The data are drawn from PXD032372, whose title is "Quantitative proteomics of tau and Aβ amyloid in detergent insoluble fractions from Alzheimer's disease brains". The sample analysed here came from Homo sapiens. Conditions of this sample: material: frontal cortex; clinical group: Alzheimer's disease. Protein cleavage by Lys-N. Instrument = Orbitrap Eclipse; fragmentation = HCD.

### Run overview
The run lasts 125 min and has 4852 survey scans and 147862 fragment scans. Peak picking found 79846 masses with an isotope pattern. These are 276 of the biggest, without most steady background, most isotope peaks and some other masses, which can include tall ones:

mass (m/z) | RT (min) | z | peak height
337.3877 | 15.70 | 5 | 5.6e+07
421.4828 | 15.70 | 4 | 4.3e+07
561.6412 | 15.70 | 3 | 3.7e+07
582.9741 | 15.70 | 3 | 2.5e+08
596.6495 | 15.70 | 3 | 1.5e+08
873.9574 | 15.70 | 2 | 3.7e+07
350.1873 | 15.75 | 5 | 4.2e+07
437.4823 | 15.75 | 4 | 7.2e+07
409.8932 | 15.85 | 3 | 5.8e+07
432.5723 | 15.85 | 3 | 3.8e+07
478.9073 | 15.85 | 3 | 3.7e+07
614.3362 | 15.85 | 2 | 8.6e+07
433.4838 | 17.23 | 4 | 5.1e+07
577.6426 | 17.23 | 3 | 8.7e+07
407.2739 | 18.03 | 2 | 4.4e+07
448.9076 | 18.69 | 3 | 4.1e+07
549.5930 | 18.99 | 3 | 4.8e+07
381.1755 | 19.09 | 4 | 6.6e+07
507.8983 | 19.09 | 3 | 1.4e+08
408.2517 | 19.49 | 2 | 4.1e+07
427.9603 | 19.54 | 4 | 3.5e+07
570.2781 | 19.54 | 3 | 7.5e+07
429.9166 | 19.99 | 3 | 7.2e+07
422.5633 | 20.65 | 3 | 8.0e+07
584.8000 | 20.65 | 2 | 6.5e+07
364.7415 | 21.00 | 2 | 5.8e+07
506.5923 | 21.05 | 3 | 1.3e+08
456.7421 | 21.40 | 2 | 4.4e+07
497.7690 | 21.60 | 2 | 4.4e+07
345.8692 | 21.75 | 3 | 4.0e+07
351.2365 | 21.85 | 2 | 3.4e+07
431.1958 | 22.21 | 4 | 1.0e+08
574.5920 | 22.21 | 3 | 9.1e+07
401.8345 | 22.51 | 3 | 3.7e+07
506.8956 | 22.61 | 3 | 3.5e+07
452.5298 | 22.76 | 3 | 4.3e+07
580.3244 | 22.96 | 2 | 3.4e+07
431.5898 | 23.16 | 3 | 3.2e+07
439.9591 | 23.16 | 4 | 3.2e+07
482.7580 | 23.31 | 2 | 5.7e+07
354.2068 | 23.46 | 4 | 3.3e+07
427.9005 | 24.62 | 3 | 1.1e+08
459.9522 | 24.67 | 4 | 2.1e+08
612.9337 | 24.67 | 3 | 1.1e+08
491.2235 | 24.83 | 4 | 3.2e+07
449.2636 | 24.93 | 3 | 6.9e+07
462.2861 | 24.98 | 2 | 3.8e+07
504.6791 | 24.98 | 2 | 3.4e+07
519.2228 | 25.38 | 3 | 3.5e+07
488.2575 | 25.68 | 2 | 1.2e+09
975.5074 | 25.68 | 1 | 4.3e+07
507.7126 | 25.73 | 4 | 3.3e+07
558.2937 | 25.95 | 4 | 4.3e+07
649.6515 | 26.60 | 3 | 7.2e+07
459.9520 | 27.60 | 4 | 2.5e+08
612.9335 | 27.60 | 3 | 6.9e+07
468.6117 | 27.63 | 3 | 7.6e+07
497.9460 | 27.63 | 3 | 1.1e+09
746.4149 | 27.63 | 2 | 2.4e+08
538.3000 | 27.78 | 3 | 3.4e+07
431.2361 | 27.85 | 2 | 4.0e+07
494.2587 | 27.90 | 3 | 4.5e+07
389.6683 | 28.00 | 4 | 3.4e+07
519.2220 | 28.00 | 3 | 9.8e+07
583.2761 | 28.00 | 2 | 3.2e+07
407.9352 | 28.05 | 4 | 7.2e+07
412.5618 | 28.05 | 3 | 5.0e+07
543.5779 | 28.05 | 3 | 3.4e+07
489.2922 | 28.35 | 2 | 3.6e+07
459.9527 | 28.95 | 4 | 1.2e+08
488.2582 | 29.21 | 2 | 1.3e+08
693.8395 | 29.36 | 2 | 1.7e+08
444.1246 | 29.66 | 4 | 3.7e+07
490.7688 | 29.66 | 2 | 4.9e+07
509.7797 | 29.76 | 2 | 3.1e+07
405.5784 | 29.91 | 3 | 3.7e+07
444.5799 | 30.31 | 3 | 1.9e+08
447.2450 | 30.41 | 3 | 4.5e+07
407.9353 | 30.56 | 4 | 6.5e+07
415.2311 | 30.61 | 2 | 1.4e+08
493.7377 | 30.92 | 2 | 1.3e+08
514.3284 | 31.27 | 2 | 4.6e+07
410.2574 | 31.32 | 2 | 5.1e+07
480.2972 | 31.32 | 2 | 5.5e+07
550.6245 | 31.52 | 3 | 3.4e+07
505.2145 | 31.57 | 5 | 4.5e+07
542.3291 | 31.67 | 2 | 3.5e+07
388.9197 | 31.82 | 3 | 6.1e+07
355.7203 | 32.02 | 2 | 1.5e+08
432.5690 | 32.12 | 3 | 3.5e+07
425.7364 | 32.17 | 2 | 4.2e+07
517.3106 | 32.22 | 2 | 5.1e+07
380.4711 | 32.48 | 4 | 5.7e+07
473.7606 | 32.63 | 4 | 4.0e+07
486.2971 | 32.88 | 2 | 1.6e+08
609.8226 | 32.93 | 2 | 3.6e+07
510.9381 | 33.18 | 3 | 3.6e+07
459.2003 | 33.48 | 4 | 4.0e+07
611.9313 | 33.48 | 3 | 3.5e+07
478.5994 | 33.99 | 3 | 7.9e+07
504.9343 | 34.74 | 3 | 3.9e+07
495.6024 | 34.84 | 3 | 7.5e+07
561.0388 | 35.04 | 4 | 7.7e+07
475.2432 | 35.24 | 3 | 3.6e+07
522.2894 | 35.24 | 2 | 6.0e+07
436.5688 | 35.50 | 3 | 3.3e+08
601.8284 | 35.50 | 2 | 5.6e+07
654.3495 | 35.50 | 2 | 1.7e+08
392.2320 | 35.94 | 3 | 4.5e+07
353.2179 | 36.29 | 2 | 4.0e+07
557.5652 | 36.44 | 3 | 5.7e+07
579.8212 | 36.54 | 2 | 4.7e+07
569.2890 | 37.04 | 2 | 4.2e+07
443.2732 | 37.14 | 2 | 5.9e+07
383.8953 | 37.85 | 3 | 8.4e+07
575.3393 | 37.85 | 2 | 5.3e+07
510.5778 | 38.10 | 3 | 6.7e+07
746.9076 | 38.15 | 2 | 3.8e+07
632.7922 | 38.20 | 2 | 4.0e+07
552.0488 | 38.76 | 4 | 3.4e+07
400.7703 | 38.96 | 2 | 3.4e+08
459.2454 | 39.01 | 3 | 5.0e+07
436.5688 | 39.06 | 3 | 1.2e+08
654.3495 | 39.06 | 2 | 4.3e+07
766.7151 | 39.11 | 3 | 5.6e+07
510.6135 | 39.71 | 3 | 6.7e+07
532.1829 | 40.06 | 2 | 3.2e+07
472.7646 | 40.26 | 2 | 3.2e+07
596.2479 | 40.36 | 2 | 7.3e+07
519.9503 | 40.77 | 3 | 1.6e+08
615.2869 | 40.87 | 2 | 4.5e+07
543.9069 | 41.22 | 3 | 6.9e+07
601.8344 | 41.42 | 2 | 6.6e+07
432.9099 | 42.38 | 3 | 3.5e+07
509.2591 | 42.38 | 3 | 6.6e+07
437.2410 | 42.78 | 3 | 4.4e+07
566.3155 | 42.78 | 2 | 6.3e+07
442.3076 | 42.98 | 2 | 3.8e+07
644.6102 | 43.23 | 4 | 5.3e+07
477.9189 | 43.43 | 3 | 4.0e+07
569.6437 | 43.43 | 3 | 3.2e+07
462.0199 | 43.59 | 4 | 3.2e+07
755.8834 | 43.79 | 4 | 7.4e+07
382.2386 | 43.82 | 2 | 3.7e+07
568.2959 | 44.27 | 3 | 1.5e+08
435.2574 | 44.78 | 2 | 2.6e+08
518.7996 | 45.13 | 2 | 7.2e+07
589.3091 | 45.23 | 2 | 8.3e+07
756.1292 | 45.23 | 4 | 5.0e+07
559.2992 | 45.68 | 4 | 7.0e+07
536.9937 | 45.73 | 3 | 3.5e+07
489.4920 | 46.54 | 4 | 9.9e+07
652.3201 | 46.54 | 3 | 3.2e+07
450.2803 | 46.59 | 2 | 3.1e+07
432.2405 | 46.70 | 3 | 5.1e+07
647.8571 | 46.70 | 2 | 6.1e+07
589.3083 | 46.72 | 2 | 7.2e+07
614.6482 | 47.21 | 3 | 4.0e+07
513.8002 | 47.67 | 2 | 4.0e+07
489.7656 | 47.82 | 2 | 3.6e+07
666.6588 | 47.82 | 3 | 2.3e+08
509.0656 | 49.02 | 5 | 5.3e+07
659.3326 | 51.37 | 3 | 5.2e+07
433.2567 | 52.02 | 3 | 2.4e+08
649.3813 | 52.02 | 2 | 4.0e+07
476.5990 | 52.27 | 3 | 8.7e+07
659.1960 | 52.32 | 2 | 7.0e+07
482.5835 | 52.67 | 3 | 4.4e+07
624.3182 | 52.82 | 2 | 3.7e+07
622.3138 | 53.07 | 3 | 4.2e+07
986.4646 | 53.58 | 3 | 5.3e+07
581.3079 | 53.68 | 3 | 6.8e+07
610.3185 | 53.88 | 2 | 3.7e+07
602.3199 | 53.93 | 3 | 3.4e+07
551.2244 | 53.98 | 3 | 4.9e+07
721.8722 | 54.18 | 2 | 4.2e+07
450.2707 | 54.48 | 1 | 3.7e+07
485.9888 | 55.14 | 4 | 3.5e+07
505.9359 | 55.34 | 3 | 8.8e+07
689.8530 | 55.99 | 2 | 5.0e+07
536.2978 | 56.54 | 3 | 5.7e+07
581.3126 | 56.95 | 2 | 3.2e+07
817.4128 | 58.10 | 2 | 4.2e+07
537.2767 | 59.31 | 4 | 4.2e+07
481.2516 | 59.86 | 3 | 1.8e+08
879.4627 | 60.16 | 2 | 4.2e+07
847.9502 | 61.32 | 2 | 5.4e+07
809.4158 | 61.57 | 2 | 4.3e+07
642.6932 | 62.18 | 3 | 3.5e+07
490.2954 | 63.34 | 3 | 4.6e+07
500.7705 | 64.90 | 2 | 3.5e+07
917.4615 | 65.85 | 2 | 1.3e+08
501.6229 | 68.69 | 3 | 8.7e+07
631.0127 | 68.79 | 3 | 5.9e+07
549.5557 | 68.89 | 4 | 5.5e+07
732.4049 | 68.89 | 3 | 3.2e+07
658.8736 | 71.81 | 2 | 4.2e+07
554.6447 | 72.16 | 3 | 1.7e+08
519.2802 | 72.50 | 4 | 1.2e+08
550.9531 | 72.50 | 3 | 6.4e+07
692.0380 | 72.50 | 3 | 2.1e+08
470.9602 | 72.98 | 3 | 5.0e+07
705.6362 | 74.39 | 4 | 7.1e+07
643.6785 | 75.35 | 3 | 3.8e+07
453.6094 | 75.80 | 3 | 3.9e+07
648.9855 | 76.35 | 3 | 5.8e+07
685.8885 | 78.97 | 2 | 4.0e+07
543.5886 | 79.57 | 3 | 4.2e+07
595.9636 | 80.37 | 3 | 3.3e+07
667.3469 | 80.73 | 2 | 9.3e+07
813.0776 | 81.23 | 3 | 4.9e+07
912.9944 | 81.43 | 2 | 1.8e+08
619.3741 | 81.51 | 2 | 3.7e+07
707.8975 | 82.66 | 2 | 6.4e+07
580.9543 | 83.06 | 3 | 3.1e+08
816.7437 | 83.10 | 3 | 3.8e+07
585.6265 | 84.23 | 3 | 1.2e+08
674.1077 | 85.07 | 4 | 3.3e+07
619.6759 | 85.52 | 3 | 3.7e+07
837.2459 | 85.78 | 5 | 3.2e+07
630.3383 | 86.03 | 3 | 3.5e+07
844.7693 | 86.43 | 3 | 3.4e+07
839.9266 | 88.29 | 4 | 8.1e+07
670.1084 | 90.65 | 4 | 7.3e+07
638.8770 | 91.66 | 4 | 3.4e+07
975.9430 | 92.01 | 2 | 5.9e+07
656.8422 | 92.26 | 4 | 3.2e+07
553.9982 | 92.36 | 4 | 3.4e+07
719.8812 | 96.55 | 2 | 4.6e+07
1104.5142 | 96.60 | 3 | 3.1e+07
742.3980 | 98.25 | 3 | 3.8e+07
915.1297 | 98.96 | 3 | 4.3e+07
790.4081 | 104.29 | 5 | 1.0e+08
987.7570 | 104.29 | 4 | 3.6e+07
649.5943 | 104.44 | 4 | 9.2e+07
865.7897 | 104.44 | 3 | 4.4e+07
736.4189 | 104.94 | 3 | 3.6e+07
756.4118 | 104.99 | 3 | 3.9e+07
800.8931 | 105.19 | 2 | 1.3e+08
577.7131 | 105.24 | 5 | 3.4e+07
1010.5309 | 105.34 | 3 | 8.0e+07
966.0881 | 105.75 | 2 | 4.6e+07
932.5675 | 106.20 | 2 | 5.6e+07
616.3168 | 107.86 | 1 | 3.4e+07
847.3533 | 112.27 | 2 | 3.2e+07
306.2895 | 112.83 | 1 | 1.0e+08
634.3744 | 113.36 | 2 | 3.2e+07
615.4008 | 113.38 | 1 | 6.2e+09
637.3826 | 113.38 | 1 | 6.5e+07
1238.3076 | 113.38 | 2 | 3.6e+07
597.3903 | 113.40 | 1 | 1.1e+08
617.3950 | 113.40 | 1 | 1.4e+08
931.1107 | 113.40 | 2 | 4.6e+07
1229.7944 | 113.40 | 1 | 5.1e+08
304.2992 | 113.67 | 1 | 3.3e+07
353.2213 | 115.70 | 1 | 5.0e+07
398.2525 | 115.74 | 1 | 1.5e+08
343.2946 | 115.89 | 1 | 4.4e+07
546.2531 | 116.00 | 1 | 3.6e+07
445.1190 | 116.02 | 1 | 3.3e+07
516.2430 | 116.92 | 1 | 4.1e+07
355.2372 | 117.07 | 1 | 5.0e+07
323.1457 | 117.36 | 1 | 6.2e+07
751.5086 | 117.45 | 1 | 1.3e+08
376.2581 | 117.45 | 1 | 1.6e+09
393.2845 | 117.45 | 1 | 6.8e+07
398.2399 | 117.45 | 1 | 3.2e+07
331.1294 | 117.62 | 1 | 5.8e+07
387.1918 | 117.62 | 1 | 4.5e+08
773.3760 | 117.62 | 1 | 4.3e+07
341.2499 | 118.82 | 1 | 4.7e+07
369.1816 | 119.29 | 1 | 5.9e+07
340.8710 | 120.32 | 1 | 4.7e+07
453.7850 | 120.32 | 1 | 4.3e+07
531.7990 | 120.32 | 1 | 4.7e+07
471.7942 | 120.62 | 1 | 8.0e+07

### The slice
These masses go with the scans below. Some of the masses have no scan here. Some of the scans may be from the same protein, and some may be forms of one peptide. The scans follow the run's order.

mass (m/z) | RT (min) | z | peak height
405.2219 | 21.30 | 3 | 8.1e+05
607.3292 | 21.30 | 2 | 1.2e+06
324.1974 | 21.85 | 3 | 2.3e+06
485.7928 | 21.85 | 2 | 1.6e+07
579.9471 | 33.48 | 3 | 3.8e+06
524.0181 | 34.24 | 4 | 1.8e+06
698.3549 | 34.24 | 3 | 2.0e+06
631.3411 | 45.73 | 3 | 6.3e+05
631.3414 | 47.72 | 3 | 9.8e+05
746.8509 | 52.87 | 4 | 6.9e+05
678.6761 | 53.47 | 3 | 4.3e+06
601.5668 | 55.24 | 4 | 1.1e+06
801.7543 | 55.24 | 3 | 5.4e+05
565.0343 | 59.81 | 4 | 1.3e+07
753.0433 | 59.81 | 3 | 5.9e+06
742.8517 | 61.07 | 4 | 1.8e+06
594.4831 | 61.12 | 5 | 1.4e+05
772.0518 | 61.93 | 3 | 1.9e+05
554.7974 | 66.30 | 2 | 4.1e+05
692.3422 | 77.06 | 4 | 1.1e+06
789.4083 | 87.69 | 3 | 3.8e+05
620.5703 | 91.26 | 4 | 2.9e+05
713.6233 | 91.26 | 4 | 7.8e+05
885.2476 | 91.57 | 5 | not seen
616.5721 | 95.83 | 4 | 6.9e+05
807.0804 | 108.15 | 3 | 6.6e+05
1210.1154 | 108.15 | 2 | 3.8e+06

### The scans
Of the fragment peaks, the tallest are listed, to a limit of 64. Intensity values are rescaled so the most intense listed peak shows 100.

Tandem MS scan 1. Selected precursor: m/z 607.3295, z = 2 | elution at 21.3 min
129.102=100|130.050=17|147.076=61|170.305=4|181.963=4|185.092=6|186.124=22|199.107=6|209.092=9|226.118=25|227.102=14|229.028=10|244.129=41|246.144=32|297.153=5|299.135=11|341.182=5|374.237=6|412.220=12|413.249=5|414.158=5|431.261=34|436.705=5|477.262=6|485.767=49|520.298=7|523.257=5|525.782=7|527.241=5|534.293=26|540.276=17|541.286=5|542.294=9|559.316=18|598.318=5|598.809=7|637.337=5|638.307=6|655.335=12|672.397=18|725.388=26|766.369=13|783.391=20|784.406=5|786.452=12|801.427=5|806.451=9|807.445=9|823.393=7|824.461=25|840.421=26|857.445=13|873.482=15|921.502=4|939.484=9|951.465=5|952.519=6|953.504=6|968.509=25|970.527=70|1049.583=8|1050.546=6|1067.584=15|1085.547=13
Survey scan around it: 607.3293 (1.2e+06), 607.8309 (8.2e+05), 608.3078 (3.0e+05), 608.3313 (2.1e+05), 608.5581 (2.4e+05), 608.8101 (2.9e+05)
Annotation: 147.076 -> y1; 246.144 -> y2; 374.237 -> y3; 431.261 -> y4; 559.316 -> y5; 672.397 -> y6; 786.452 -> y7; 873.482 -> y8; 970.527 -> y9; 485.767 -> y9^2; 1085.547 -> y10; 244.129 -> b2; 341.182 -> b3; 655.335 -> b6; 783.391 -> b7; 840.421 -> b8; 968.509 -> b9; 1067.584 -> b10; 534.293 -> b10^2; 130.050 -> y1-NH3; 413.249 -> y4-H2O; 542.294 -> y5-NH3; 952.519 -> y9-H2O; 953.504 -> y9-NH3; 477.262 -> y9-NH3^2; 226.118 -> b2-H2O; 227.102 -> b2-NH3; 637.337 -> b6-H2O; 638.307 -> b6-NH3; 766.369 -> b7-NH3; 823.393 -> b8-NH3; 1049.583 -> b10-H2O; 1050.546 -> b10-NH3; 525.782 -> b10-NH3^2; 598.318 -> p-H2O^2; 598.809 -> p-NH3^2; 185.092 -> internal-PS; 186.124 -> internal-GK; 299.135 -> internal-PSN; 412.220 -> internal-PSNL; 414.158 -> internal-DPSN; 540.276 -> internal-PSNLQ
Likeliest peptide: KDPSNLQGKVQ 0.99
From: Spectrin alpha chain, non-erythrocytic 1 (SPTAN1, Q13813)

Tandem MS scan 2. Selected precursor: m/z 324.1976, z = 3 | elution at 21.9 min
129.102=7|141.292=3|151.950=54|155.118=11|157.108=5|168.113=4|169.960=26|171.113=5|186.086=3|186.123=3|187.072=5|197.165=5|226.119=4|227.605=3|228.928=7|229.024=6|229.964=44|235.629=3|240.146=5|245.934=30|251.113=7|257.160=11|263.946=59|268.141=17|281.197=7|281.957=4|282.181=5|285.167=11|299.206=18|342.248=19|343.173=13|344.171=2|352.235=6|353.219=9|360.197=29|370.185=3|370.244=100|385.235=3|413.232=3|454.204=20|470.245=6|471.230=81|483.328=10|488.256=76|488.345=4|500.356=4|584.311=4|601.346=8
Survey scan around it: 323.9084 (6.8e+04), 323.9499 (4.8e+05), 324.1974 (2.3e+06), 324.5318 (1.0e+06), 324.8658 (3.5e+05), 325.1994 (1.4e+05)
Annotation: 360.197 -> y3; 488.256 -> y4; 601.346 -> y5; 186.123 -> b2; 299.206 -> b3; 370.244 -> b4; 483.328 -> b5; 186.086 -> y2-H2O; 187.072 -> y2-NH3; 343.173 -> y3-NH3; 470.245 -> y4-H2O; 471.230 -> y4-NH3; 584.311 -> y5-NH3; 413.232 -> y8-NH3^2; 168.113 -> b2-H2O; 281.197 -> b3-H2O; 282.181 -> b3-NH3; 352.235 -> b4-H2O; 353.219 -> b4-NH3; 342.248 -> a4; 171.113 -> internal-GL; 285.167 -> internal-QR
Likeliest peptide: KGLALQRQG 0.99
From: Spectrin alpha chain, non-erythrocytic 1 (SPTAN1, Q13813)

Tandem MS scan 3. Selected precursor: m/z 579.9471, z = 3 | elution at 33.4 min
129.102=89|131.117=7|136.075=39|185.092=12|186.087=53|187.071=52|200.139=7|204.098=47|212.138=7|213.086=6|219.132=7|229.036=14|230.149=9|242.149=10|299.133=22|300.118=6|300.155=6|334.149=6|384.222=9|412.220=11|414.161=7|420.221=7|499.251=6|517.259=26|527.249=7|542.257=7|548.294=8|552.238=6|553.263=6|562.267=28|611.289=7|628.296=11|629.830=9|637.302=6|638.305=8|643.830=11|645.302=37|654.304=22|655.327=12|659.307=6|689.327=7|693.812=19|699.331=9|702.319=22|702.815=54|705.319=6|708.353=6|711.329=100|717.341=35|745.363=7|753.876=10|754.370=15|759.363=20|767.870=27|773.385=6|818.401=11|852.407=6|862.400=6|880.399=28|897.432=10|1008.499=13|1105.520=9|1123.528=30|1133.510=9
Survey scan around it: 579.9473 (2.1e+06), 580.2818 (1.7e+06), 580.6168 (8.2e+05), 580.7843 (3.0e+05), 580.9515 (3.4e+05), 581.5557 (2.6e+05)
Annotation: 204.098 -> y2; 611.289 -> y11^2; 230.149 -> b2; 517.259 -> b5; 717.341 -> b7; 880.399 -> b8; 1008.499 -> b9; 1123.528 -> b10; 562.267 -> b10^2; 654.304 -> b12^2; 711.329 -> b13^2; 767.870 -> b14^2; 186.087 -> y2-H2O; 187.071 -> y2-NH3; 300.155 -> y3-NH3; 212.138 -> b2-H2O; 384.222 -> b4-H2O; 499.251 -> b5-H2O; 628.296 -> b6-H2O; 699.331 -> b7-H2O; 862.400 -> b8-H2O; 1105.520 -> b10-H2O; 553.263 -> b10-H2O^2; 645.302 -> b12-H2O^2; 702.319 -> b13-H2O^2; 702.815 -> b13-NH3^2; 759.363 -> b14-NH3^2; 852.407 -> a8; 185.092 -> internal-PS; 213.086 -> internal-DP; 242.149 -> internal-LQ; 299.133 -> internal-PSN; 300.118 -> internal-DPS; 412.220 -> internal-PSNL; 414.161 -> internal-DPSN; 136.075 -> imm Y
Likeliest peptide: KTATDEAYKDPSNLQG 0.99
From: Spectrin alpha chain, non-erythrocytic 1 (SPTAN1, Q13813)

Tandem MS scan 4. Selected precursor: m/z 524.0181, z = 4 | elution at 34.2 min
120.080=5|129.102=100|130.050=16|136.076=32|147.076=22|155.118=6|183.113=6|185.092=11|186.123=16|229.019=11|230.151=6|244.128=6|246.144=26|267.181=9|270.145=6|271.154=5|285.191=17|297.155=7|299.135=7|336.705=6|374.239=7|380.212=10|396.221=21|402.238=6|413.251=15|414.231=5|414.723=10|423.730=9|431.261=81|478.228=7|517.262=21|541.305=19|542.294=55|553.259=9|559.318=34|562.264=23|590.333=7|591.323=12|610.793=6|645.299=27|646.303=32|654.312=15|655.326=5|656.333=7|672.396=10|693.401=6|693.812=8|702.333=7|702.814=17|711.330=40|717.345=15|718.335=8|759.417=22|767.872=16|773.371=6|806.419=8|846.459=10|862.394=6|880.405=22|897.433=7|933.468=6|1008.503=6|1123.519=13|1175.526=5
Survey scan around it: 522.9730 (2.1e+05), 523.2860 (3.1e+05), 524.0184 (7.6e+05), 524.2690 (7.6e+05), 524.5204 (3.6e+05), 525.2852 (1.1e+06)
Compared with scan 3, this peptide measures about 355.22 Da heavier. The peaks in common include scan 3's b7, b8, b9, b10, b10^2, b12^2, b13^2 and b14^2. Shifted by that mass: that scan's y2 to 559.318 (y5 here).
Annotation: 147.076 -> y1; 246.144 -> y2; 374.239 -> y3; 431.261 -> y4; 559.318 -> y5; 672.396 -> y6; 336.705 -> y6^2; 230.151 -> b2; 402.238 -> b4; 517.262 -> b5; 646.303 -> b6; 717.345 -> b7; 880.405 -> b8; 1008.503 -> b9; 1123.519 -> b10; 562.264 -> b10^2; 610.793 -> b11^2; 654.312 -> b12^2; 711.330 -> b13^2; 767.872 -> b14^2; 130.050 -> y1-NH3; 413.251 -> y4-H2O; 414.231 -> y4-NH3; 542.294 -> y5-NH3; 862.394 -> b8-H2O; 553.259 -> b10-H2O^2; 645.299 -> b12-H2O^2; 702.814 -> b13-NH3^2; 185.092 -> internal-PS; 186.123 -> internal-GK; 244.128 -> internal-KD; 285.191 -> internal-GKV; 299.135 -> internal-PSN; 478.228 -> internal-AYKD; 136.076 -> imm Y
Likeliest peptide: KTATDEAYKDPSNLQGKVQ 0.99
From: Spectrin alpha chain, non-erythrocytic 1 (SPTAN1, Q13813)

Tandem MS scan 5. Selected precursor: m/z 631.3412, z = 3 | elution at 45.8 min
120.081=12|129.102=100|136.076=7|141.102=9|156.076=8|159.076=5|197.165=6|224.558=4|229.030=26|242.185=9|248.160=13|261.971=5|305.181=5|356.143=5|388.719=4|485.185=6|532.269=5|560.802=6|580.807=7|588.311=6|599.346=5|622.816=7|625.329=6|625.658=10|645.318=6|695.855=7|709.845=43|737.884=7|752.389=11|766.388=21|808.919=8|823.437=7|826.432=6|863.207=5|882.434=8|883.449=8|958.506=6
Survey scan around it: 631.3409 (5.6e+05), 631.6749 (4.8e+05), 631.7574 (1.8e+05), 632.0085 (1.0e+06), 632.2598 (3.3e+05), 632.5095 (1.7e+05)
Annotation: 248.160 -> y2; 958.506 -> y8; 242.185 -> b2; 580.807 -> b9^2; 709.845 -> b11^2; 766.388 -> b12^2; 625.329 -> p-H2O^3; 625.658 -> p-NH3^3; 356.143 -> internal-PEE; 485.185 -> internal-PEEE
Likeliest peptide: KLIQEQH(cam)PEEELIKT 0.55; or KLIQE(cam)QHPEEELIKT 0.20
From: Spectrin alpha chain, non-erythrocytic 1 (SPTAN1, Q13813), if the peptide is right

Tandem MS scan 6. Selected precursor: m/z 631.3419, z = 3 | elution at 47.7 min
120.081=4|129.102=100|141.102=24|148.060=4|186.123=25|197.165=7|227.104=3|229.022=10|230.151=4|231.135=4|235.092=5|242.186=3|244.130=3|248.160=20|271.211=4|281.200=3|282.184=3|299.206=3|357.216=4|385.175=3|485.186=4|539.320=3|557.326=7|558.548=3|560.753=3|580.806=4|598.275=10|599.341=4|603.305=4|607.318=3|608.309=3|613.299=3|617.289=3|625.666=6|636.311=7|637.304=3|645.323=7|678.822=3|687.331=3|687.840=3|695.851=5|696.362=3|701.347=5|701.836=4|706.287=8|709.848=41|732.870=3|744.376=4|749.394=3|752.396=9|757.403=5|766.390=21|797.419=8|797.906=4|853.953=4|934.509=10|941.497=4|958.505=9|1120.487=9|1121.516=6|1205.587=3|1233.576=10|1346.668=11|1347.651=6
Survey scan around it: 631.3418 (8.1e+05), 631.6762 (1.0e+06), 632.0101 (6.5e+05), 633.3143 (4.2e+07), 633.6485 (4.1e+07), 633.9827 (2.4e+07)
Annotation: 248.160 -> y2; 958.505 -> y8; 797.419 -> y13^2; 853.953 -> y14^2; 186.123 -> b1; 299.206 -> b2; 934.509 -> b7; 580.806 -> b9^2; 645.323 -> b10^2; 709.848 -> b11^2; 766.390 -> b12^2; 230.151 -> y2-H2O; 231.135 -> y2-NH3; 603.305 -> y10-H2O^2; 281.200 -> b2-H2O; 282.184 -> b2-NH3; 141.102 -> b2-H2O^2; 271.211 -> a2; 625.666 -> p-NH3^3; 227.104 -> internal-PE; 242.186 -> internal-IK; 485.186 -> internal-PEEE; 598.275 -> internal-PEEEL
Likeliest peptide: (cam)-KLIQEQHPEEELIKT 0.55; or K(cam)LIQEQHPEEELIKT 0.30
From: Spectrin alpha chain, non-erythrocytic 1 (SPTAN1, Q13813)

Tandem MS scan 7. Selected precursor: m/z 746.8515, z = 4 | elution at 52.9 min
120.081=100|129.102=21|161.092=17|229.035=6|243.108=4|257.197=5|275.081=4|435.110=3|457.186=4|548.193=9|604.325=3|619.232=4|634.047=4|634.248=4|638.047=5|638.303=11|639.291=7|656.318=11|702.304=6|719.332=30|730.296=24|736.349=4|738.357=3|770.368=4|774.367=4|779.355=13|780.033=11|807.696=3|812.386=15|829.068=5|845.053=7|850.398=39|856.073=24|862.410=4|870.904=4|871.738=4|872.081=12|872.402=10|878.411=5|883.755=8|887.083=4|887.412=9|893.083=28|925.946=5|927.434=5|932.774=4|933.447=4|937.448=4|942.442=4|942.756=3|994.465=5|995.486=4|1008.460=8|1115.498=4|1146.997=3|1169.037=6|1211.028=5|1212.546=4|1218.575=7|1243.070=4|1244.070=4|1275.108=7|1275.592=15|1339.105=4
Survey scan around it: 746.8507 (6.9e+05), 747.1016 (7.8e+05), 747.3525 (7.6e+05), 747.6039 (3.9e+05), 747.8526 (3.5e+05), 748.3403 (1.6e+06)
Annotation: 161.092 -> y2; 257.197 -> b2; 129.102 -> b2^2; 736.349 -> b18^3; 779.355 -> b19^3; 812.386 -> b20^3; 1275.108 -> b21^2; 850.398 -> b21^3; 1339.105 -> b22^2; 893.083 -> b22^3; 243.108 -> internal-NQ; 120.081 -> imm F
Likeliest peptide: KKFEEFQTDM(ox)AAHEERVNEVNQFAA 0.90
From: Spectrin alpha chain, non-erythrocytic 1 (SPTAN1, Q13813)

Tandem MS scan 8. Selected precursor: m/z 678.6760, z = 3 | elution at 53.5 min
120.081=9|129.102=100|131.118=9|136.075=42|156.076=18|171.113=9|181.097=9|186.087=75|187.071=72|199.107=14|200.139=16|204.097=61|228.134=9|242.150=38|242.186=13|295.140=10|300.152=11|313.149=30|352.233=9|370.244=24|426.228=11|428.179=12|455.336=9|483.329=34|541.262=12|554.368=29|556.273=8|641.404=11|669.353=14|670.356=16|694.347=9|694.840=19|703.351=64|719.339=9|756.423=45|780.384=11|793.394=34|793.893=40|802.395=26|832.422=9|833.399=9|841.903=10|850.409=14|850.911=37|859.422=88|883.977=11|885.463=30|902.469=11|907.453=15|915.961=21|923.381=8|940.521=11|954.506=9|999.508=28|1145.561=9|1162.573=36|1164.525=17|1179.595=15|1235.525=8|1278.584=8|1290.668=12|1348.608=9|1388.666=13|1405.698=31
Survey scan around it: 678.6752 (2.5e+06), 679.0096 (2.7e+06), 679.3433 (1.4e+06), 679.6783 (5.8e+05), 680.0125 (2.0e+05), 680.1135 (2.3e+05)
Annotation: 204.097 -> y2; 1278.584 -> y11; 242.186 -> b2; 370.244 -> b3; 483.329 -> b4; 554.368 -> b5; 641.404 -> b6; 756.423 -> b7; 885.463 -> b8; 999.508 -> b9; 1162.573 -> b10; 1290.668 -> b11; 1405.698 -> b12; 703.351 -> b12^2; 802.395 -> b14^2; 859.422 -> b15^2; 915.961 -> b16^2; 186.087 -> y2-H2O; 187.071 -> y2-NH3; 300.152 -> y3-NH3; 352.233 -> b3-H2O; 1388.666 -> b12-NH3; 694.347 -> b12-H2O^2; 694.840 -> b12-NH3^2; 793.394 -> b14-H2O^2; 793.893 -> b14-NH3^2; 850.409 -> b15-H2O^2; 850.911 -> b15-NH3^2; 907.453 -> b16-NH3^2; 455.336 -> a4; 171.113 -> internal-PT-CO; 181.097 -> internal-PT-H2O; 199.107 -> internal-PT; 200.139 -> internal-NL-CO; 228.134 -> internal-NL; 242.150 -> internal-LQ; 295.140 -> internal-PTN-H2O; 313.149 -> internal-PTN; 428.179 -> internal-DPTN; 136.075 -> imm Y
Likeliest peptide: KLQIASDENYKDPTNLQG 0.99
From: Spectrin alpha chain, non-erythrocytic 1 (SPTAN1, Q13813)

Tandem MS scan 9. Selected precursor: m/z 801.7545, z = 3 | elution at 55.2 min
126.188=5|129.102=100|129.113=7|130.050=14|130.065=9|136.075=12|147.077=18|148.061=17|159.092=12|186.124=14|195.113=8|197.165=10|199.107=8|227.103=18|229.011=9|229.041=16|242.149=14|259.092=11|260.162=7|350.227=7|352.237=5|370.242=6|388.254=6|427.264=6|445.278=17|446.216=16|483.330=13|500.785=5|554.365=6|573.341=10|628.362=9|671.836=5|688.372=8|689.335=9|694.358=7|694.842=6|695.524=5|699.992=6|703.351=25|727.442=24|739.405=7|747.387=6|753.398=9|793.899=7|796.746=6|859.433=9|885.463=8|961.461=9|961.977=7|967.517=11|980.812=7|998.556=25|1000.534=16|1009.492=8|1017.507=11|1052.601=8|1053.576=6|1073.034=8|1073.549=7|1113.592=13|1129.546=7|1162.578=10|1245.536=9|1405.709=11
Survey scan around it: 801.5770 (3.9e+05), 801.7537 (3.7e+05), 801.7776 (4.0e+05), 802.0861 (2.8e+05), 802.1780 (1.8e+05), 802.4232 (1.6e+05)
Compared with scan 8, the neutral mass is about 369.24 Da heavier. Shared peaks include that scan's b3, b4, b5, b8, b10, b12, b12^2 and b15^2. Moved by the same mass: that scan's y2 to 573.341 (y5 here).
Annotation: 147.077 -> y1; 260.162 -> y2; 388.254 -> y3; 445.278 -> y4; 573.341 -> y5; 998.556 -> y9; 1113.592 -> y10; 1017.507 -> y18^2; 370.242 -> b3; 483.330 -> b4; 554.365 -> b5; 885.463 -> b8; 1162.578 -> b10; 1405.709 -> b12; 703.351 -> b12^2; 859.433 -> b15^2; 130.050 -> y1-NH3; 242.149 -> y2-H2O; 427.264 -> y4-H2O; 1073.034 -> y19-NH3^2; 352.237 -> b3-H2O; 739.405 -> b7-NH3; 694.358 -> b12-H2O^2; 694.842 -> b12-NH3^2; 793.899 -> b14-NH3^2; 136.075 -> imm Y
Likeliest peptide: KLQIASDENYKDPTNLQGKLQ 0.99
From: Spectrin alpha chain, non-erythrocytic 1 (SPTAN1, Q13813)

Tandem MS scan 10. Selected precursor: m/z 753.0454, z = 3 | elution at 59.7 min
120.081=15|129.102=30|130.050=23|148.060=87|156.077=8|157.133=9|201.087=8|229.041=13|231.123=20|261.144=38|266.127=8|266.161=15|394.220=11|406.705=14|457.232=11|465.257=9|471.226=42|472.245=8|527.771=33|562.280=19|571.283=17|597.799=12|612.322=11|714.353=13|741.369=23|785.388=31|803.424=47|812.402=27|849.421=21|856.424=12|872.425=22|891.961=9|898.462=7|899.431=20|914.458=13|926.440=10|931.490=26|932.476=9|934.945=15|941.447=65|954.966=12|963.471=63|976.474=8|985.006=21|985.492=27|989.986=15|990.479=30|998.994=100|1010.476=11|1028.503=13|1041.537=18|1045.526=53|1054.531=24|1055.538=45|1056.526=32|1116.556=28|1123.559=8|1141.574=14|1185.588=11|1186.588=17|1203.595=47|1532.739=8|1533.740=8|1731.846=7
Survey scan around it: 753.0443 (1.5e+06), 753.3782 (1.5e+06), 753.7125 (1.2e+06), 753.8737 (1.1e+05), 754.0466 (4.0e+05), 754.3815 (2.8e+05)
Annotation: 148.060 -> y1; 261.144 -> y2; 803.424 -> y7; 931.490 -> y8; 1045.526 -> y9; 1116.556 -> y10; 1203.595 -> y11; 266.161 -> b2; 394.220 -> b3; 465.257 -> b4; 612.322 -> b5; 741.369 -> b6; 812.402 -> b7; 406.705 -> b7^2; 941.447 -> b8; 471.226 -> b8^2; 1054.531 -> b9; 527.771 -> b9^2; 571.283 -> b10^2; 849.421 -> b15^2; 963.471 -> b17^2; 998.994 -> b18^2; 1055.538 -> b19^2; 130.050 -> y1-H2O; 914.458 -> y8-NH3; 1028.503 -> y9-NH3; 1185.588 -> y11-H2O; 714.353 -> y13-H2O^2; 1123.559 -> b10-H2O; 562.280 -> b10-H2O^2; 597.799 -> b11-H2O^2; 954.966 -> b17-NH3^2; 989.986 -> b18-H2O^2; 990.479 -> b18-NH3^2; 201.087 -> internal-EA; 120.081 -> imm F
Likeliest peptide: KHQAFEAELSANQSRIDALE 0.99
From: Spectrin alpha chain, non-erythrocytic 1 (SPTAN1, Q13813)

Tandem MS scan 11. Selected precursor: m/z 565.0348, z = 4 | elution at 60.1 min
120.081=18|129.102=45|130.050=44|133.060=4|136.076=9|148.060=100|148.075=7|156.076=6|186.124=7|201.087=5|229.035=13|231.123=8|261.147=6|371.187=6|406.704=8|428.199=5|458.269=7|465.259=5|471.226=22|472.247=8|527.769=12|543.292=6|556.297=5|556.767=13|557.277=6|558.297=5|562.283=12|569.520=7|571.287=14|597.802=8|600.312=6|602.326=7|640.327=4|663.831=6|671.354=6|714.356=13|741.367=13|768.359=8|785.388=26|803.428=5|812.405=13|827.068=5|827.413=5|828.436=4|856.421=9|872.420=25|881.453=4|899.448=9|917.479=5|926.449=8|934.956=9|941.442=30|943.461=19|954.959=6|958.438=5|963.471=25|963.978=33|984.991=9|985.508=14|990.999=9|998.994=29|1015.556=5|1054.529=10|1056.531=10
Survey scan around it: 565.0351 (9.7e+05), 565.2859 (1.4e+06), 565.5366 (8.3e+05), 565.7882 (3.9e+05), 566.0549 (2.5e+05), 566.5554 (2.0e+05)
Same neutral mass as scan 10, in a different charge state and at about the same time. Recurring here: scan 10's b9, b9^2, b10^2, b17^2, b18^2, y1, y2 and y7.
Annotation: 148.060 -> y1; 261.147 -> y2; 803.428 -> y7; 465.259 -> b4; 741.367 -> b6; 371.187 -> b6^2; 812.405 -> b7; 406.704 -> b7^2; 941.442 -> b8; 471.226 -> b8^2; 1054.529 -> b9; 527.769 -> b9^2; 571.287 -> b10^2; 663.831 -> b12^2; 963.471 -> b17^2; 998.994 -> b18^2; 130.050 -> y1-H2O; 714.356 -> y13-H2O^2; 562.283 -> b10-H2O^2; 597.802 -> b11-H2O^2; 954.959 -> b17-NH3^2; 201.087 -> internal-EA; 120.081 -> imm F; 963.978 -> b17^2+i
Likeliest peptide: KHQAFEAELSANQSRIDALE 0.99
From: Spectrin alpha chain, non-erythrocytic 1 (SPTAN1, Q13813)

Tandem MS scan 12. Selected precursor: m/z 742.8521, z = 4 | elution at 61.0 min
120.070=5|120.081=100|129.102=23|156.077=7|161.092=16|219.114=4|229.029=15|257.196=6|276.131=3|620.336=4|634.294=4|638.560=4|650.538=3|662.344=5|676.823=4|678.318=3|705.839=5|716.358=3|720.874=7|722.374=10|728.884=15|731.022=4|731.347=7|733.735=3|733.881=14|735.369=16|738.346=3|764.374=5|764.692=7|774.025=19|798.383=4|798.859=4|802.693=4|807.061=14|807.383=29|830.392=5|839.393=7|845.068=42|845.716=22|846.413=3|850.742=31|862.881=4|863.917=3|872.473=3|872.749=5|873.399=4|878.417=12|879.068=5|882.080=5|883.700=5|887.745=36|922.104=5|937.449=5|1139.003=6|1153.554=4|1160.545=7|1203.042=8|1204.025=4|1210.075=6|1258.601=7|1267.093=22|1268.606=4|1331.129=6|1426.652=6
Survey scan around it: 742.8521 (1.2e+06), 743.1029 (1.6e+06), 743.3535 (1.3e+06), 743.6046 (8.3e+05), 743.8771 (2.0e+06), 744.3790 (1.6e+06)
Compared with scan 7, the neutral mass is about 16.00 Da lighter. Recurring here: scan 7's b2, b2^2 and y2. Shifted by that mass, divided by the ion's charge: scan 7's b18^3 to 731.022, b19^3 to 774.025, b20^3 to 807.061, b21^2 to 1267.093, b21^3 to 845.068.
Annotation: 161.092 -> y2; 807.383 -> y14^2; 257.196 -> b2; 129.102 -> b2^2; 662.344 -> b5; 1153.554 -> b9; 678.318 -> b11^2; 1426.652 -> b12; 731.022 -> b18^3; 1160.545 -> b19^2; 774.025 -> b19^3; 1210.075 -> b20^2; 807.061 -> b20^3; 1267.093 -> b21^2; 845.068 -> b21^3; 1331.129 -> b22^2; 887.745 -> b22^3; 1258.601 -> y11-H2O; 798.383 -> y14-H2O^2; 798.859 -> y14-NH3^2; 634.294 -> b10-NH3^2; 738.346 -> p-H2O^4; 219.114 -> internal-FA; 120.081 -> imm F
Likeliest peptide: KKFEEFQTDMAAHEERVNEVNQFAA 0.90
From: Spectrin alpha chain, non-erythrocytic 1 (SPTAN1, Q13813)

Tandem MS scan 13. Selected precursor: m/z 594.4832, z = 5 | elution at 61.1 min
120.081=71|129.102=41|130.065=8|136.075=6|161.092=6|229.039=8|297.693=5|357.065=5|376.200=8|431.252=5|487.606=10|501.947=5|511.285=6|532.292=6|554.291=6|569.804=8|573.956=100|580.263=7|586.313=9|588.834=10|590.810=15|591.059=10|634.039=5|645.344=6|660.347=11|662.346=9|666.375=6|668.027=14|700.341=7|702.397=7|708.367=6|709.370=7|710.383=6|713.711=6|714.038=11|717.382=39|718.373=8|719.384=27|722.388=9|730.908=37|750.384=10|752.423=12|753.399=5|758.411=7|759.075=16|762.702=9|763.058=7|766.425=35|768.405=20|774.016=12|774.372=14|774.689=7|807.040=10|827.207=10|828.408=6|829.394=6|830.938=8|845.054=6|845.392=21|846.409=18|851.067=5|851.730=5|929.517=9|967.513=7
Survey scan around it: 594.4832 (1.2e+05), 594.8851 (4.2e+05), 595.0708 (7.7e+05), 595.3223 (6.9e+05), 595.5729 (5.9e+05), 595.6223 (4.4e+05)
Same neutral mass as scan 12, in a different charge state and at about the same time. Recurring here: scan 12's b2^2, b5, b19^3, b21^3 and y2.
Annotation: 161.092 -> y2; 129.102 -> b2^2; 662.346 -> b5; 774.016 -> b19^3; 807.040 -> b20^3; 845.054 -> b21^3; 120.081 -> imm F
Likeliest peptide: KKFEEFQTDMAAHEERVNEVNQFAA 0.90
From: Spectrin alpha chain, non-erythrocytic 1 (SPTAN1, Q13813)

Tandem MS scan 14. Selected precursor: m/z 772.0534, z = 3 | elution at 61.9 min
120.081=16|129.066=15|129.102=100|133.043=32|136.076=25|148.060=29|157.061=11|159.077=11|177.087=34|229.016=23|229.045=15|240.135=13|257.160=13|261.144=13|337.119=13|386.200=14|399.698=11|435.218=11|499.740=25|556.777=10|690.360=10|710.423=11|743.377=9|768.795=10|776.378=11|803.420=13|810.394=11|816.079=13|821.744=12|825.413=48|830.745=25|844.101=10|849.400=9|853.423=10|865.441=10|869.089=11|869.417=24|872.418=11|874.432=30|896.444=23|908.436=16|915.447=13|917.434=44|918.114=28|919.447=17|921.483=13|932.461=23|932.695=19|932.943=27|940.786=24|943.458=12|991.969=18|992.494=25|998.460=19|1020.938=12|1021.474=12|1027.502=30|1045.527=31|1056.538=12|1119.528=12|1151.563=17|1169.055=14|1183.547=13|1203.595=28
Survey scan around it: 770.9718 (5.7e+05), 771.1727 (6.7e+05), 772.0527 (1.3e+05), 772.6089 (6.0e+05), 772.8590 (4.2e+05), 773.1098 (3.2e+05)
Against scan 10, this peptide measures about 57.02 Da heavier. Shared peaks include scan 10's y1, y2, y7, y9 and y11. Shifted by that mass, divided by the ion's charge: that scan's b7 to 869.417, b7^2 to 435.218, b8 to 998.460, b8^2 to 499.740, b17^2 to 991.969.
Annotation: 148.060 -> y1; 261.144 -> y2; 803.420 -> y7; 1045.527 -> y9; 1203.595 -> y11; 932.461 -> y17^2; 399.698 -> b6^2; 869.417 -> b7; 435.218 -> b7^2; 998.460 -> b8; 499.740 -> b8^2; 991.969 -> b17^2; 1027.502 -> b18^2; 386.200 -> internal-LSAN; 120.081 -> imm F
Likeliest peptide: KH(cam)QAFEAELSANQSRIDALE 0.50; or KHQAFE(cam)AELSANQSRIDALE 0.15
From: Spectrin alpha chain, non-erythrocytic 1 (SPTAN1, Q13813), if the peptide is right

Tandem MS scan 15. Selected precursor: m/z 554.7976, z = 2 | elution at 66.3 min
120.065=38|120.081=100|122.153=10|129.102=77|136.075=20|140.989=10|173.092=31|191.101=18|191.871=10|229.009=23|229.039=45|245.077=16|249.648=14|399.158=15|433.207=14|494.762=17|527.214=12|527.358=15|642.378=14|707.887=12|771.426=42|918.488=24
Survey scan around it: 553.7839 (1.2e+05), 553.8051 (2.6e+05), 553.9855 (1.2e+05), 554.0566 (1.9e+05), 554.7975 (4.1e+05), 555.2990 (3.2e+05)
Annotation: 120.065 -> y1; 191.101 -> y2; 527.358 -> b5; 642.378 -> b6; 771.426 -> b7; 918.488 -> b8; 173.092 -> y2-H2O; 245.077 -> internal-DE; 120.081 -> imm F
Likeliest peptide: KITALDEFAT 0.99
From: Spectrin alpha chain, non-erythrocytic 1 (SPTAN1, Q13813)

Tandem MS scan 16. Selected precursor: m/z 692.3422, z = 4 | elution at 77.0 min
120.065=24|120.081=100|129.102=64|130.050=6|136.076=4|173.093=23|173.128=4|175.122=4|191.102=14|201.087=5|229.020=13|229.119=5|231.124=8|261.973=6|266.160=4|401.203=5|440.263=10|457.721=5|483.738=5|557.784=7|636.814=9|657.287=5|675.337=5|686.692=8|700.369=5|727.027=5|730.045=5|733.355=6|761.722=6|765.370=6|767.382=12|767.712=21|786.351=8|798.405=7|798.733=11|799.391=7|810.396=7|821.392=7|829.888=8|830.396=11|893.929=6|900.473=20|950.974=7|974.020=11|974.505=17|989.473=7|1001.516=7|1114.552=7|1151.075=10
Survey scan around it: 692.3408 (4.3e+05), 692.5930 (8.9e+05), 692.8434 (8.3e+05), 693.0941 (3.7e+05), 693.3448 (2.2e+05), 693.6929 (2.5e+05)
Annotation: 120.065 -> y1; 191.102 -> y2; 266.160 -> b2; 657.287 -> b5; 786.351 -> b6; 457.721 -> b7^2; 1114.552 -> b9; 557.784 -> b9^2; 401.203 -> b10^3; 636.814 -> b11^2; 765.370 -> b13^2; 829.888 -> b14^2; 893.929 -> b15^2; 767.382 -> b20^3; 810.396 -> b21^3; 173.093 -> y2-H2O; 675.337 -> y12-NH3^2; 229.119 -> internal-LD; 120.081 -> imm F; 767.712 -> b20^3+i; 830.396 -> b14^2+i
Likeliest peptide: KHEDFEKSLSAQEEKITALDEFAT 0.99
From: Spectrin alpha chain, non-erythrocytic 1 (SPTAN1, Q13813)

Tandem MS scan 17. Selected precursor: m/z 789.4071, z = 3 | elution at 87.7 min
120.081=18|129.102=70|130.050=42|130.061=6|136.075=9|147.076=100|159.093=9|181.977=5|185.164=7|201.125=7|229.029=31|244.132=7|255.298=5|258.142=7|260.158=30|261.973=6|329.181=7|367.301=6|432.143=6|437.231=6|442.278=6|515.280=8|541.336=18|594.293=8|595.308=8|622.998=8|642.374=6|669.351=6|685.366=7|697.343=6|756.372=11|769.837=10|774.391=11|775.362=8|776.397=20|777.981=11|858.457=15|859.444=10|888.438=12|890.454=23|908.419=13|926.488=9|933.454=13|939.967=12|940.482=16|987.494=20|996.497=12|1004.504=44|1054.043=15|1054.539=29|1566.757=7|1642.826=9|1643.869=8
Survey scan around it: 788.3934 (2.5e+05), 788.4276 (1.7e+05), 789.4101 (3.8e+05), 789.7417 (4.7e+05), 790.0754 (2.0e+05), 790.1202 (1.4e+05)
Annotation: 147.076 -> y1; 260.158 -> y2; 258.142 -> b2; 329.181 -> b3; 541.336 -> b5; 642.374 -> b6; 858.457 -> b8; 987.494 -> b9; 1642.826 -> b15; 890.454 -> b16^2; 939.967 -> b17^2; 1004.504 -> b18^2; 1054.043 -> b19^2; 130.050 -> y1-NH3; 201.125 -> internal-VT; 1054.539 -> b19^2+i
Likeliest peptide: KEAIVTSEELGQDLEHVEVLQ 0.99
From: Spectrin alpha chain, non-erythrocytic 1 (SPTAN1, Q13813)

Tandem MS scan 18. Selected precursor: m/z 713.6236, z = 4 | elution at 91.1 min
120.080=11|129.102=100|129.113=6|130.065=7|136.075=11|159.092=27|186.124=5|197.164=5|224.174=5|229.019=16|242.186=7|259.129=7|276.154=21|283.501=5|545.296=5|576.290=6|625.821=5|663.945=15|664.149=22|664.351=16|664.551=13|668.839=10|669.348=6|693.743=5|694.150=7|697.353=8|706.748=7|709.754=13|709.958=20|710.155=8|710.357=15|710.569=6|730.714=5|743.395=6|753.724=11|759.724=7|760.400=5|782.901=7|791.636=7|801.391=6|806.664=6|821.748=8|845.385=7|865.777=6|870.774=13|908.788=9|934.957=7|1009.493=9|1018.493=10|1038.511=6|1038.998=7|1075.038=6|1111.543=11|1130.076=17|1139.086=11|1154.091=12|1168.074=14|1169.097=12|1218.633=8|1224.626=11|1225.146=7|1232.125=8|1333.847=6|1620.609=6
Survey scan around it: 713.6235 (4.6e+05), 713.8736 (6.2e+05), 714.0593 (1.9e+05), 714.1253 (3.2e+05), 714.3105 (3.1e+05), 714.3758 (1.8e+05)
Annotation: 276.154 -> y2; 1018.493 -> y16^2; 1168.074 -> y19^2; 870.774 -> y22^3; 242.186 -> b2; 730.714 -> b19^3; 1139.086 -> b20^2; 759.724 -> b20^3; 1232.125 -> b21^2; 821.748 -> b21^3; 259.129 -> y2-NH3; 1009.493 -> y16-H2O^2; 224.174 -> b2-H2O; 186.124 -> b3-H2O^2; 1130.076 -> b20-H2O^2; 120.080 -> imm F; 129.113 -> imm R; 159.092 -> imm W
Likeliest peptide: KLFGAAEVQRFNRDVDETISWIKE 0.90
From: Spectrin alpha chain, non-erythrocytic 1 (SPTAN1, Q13813)

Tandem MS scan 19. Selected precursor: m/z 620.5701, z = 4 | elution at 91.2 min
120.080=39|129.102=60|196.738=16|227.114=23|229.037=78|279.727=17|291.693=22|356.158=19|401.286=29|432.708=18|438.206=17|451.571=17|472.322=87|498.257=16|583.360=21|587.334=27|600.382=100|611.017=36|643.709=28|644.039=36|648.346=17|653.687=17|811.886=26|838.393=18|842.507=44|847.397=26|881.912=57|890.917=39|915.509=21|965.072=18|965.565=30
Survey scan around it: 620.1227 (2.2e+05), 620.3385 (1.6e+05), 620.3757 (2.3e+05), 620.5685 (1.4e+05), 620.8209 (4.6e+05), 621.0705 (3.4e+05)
Annotation: 401.286 -> y3; 472.322 -> y4; 600.382 -> y5; 811.886 -> b14^2; 847.397 -> b15^2; 890.917 -> b16^2; 583.360 -> y5-NH3; 838.393 -> b15-H2O^2; 881.912 -> b16-H2O^2; 120.080 -> imm F
Likeliest peptide: KEQLM(ox)ASDDFGRDLASVQALLR 0.90
From: Spectrin alpha chain, non-erythrocytic 1 (SPTAN1, Q13813)

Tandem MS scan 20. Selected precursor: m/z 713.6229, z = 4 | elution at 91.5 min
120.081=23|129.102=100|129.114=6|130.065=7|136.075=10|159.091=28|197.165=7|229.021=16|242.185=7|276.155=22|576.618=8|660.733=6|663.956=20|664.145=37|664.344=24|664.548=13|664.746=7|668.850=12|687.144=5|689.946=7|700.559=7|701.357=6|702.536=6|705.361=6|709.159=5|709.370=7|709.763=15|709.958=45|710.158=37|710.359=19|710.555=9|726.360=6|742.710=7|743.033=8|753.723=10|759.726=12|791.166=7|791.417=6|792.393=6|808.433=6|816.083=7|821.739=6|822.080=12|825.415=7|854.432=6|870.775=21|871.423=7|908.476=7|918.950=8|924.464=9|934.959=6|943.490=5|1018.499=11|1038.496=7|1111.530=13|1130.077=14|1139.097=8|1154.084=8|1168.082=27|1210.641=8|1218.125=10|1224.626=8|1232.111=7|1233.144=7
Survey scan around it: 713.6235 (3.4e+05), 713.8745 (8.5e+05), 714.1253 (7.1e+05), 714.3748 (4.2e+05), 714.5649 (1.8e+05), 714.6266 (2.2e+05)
The same precursor as scan 18 and at about the same time. Recurring here: that scan's b20^2, b20^3, b21^2, b21^3, y2, y16^2, y19^2 and y22^3.
Annotation: 276.155 -> y2; 1018.499 -> y16^2; 1168.082 -> y19^2; 870.775 -> y22^3; 908.476 -> y23^3; 242.185 -> b2; 1139.097 -> b20^2; 759.726 -> b20^3; 1232.111 -> b21^2; 821.739 -> b21^3; 808.433 -> b14-NH3^2; 1130.077 -> b20-H2O^2; 709.370 -> p-NH3^4; 120.081 -> imm F; 129.114 -> imm R; 159.091 -> imm W; 822.080 -> b21^3+i
Likeliest peptide: KLFGAAEVQRFNRDVDETISWIKE 0.90
From: Spectrin alpha chain, non-erythrocytic 1 (SPTAN1, Q13813)

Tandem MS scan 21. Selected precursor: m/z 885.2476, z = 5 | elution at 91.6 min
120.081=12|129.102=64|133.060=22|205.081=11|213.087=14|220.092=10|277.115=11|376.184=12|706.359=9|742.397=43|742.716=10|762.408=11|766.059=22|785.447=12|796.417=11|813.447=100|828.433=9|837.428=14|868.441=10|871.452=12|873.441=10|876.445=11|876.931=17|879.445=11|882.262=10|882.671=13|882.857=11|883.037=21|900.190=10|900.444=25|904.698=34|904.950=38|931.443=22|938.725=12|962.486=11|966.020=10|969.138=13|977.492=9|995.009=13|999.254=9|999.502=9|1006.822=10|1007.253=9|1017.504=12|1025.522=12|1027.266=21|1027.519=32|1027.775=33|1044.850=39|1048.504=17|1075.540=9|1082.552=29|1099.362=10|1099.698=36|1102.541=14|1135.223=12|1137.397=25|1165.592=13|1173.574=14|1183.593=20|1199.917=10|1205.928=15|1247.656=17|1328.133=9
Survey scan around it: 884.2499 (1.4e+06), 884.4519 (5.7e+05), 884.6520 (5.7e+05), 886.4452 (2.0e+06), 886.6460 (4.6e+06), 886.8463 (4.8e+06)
Annotation: 205.081 -> y2; 1183.593 -> b11; 762.408 -> b14^2; 1027.519 -> b19^2; 742.397 -> y7-H2O; 879.445 -> y8-H2O; 1165.592 -> b11-H2O; 1075.540 -> b20-NH3^2
Likeliest peptide: KLDPAQSASRENLLEEQGSIALRQEQIDNQYHSLLELGE 0.60
From: a variant or close relative of Spectrin alpha chain, non-erythrocytic 1 (SPTAN1, Q13813), if the peptide is right

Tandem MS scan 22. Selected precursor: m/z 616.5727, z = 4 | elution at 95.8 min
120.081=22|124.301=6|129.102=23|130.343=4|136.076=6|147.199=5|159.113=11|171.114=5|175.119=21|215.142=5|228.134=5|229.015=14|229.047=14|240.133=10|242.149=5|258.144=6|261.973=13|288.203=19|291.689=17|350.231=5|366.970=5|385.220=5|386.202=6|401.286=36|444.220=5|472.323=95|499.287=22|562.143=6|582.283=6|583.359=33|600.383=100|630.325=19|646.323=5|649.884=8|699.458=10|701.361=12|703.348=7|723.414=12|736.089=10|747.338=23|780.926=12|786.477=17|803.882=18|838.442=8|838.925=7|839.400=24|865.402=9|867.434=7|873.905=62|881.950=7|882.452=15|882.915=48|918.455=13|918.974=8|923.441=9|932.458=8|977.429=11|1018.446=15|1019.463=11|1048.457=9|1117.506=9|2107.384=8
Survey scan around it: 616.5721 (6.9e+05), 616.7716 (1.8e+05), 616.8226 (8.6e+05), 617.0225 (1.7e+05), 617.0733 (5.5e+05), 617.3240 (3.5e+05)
Against scan 19, this peptide measures about 15.99 Da lighter. The peaks in common include scan 19's y3, y4 and y5. Moved by the same mass, divided by the ion's charge: scan 19's b14^2 to 803.882, b15^2 to 839.400, b16^2 to 882.915.
Annotation: 175.119 -> y1; 288.203 -> y2; 401.286 -> y3; 472.323 -> y4; 600.383 -> y5; 699.458 -> y6; 350.231 -> y6^2; 786.477 -> y7; 649.884 -> y12^2; 723.414 -> y13^2; 780.926 -> y14^2; 838.442 -> y15^2; 881.950 -> y16^2; 258.144 -> b2; 386.202 -> b3; 499.287 -> b4; 630.325 -> b5; 701.361 -> b6; 1018.446 -> b9; 747.338 -> b13^2; 803.882 -> b14^2; 839.400 -> b15^2; 882.915 -> b16^2; 932.458 -> b17^2; 583.359 -> y5-NH3; 240.133 -> b2-H2O; 873.905 -> b16-H2O^2; 923.441 -> b17-H2O^2; 228.134 -> internal-VQ; 242.149 -> internal-QL; 385.220 -> internal-RDL; 120.081 -> imm F; 882.452 -> y16^2+i
Likeliest peptide: KEQLMASDDFGRDLASVQALLR 0.99
From: Spectrin alpha chain, non-erythrocytic 1 (SPTAN1, Q13813)

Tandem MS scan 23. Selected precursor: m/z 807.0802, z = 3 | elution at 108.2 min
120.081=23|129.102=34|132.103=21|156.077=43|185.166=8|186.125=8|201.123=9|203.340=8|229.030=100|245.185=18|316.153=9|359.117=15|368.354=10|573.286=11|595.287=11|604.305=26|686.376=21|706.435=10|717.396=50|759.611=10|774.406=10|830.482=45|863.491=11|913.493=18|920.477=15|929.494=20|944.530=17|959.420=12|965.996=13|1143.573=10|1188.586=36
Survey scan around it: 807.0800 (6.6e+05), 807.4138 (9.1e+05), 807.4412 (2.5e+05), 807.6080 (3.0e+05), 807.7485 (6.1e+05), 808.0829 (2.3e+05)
Annotation: 132.103 -> y1; 245.185 -> y2; 604.305 -> b5; 717.396 -> b6; 830.482 -> b7; 944.530 -> b8; 1188.586 -> b10; 120.081 -> b2-H2O^2; 316.153 -> internal-DSL
Likeliest peptide: KQEAFLLNEDLGDSLDSVEALL 0.90
From: Spectrin alpha chain, non-erythrocytic 1 (SPTAN1, Q13813)

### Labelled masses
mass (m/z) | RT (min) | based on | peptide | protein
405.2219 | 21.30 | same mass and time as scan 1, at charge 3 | KDPSNLQGKVQ | SPTAN1
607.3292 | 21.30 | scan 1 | KDPSNLQGKVQ | SPTAN1
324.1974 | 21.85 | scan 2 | KGLALQRQG | SPTAN1
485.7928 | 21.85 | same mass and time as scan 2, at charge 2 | KGLALQRQG | SPTAN1
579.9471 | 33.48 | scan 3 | KTATDEAYKDPSNLQG | SPTAN1
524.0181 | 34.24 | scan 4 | KTATDEAYKDPSNLQGKVQ | SPTAN1
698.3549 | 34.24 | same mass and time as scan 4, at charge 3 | KTATDEAYKDPSNLQGKVQ | SPTAN1
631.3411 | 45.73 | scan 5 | KLIQEQH(cam)PEEELIKT (uncertain) | SPTAN1, if the peptide is right
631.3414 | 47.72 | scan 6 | (cam)-KLIQEQHPEEELIKT (site uncertain) | SPTAN1
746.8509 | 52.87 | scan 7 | KKFEEFQTDM(ox)AAHEERVNEVNQFAA | SPTAN1
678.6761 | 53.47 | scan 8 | KLQIASDENYKDPTNLQG | SPTAN1
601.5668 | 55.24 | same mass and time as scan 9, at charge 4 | KLQIASDENYKDPTNLQGKLQ | SPTAN1
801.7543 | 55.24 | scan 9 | KLQIASDENYKDPTNLQGKLQ | SPTAN1
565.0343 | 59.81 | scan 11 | KHQAFEAELSANQSRIDALE | SPTAN1
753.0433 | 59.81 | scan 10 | KHQAFEAELSANQSRIDALE | SPTAN1
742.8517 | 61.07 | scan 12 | KKFEEFQTDMAAHEERVNEVNQFAA | SPTAN1
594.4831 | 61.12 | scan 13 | KKFEEFQTDMAAHEERVNEVNQFAA | SPTAN1
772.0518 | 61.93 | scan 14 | KH(cam)QAFEAELSANQSRIDALE (uncertain) | SPTAN1, if the peptide is right
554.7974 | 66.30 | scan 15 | KITALDEFAT | SPTAN1
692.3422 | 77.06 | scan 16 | KHEDFEKSLSAQEEKITALDEFAT | SPTAN1
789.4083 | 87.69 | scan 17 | KEAIVTSEELGQDLEHVEVLQ | SPTAN1
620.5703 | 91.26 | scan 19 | KEQLM(ox)ASDDFGRDLASVQALLR | SPTAN1
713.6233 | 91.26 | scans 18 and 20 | KLFGAAEVQRFNRDVDETISWIKE | SPTAN1
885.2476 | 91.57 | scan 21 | KLDPAQSASRENLLEEQGSIALRQEQIDNQYHSLLELGE (uncertain) | a variant or close relative of SPTAN1, if the peptide is right
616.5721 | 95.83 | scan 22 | KEQLMASDDFGRDLASVQALLR | SPTAN1
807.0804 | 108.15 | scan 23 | KQEAFLLNEDLGDSLDSVEALL | SPTAN1
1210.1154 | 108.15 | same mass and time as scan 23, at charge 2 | KQEAFLLNEDLGDSLDSVEALL | SPTAN1

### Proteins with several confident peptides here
- Scans 1, 2, 3, 4, 6, 7, 8, 9, 10, 11, 12, 13, 15, 16, 17, 18, 19, 20, 22 and 23: 15 peptides of Spectrin alpha chain, non-erythrocytic 1 (SPTAN1, Q13813). These scans cover residues 63-83, 168-228, 241-295, 485-506, 508-531 and 594-632 of its 2472 residues. Scans 5, 14 and 21 may belong here too.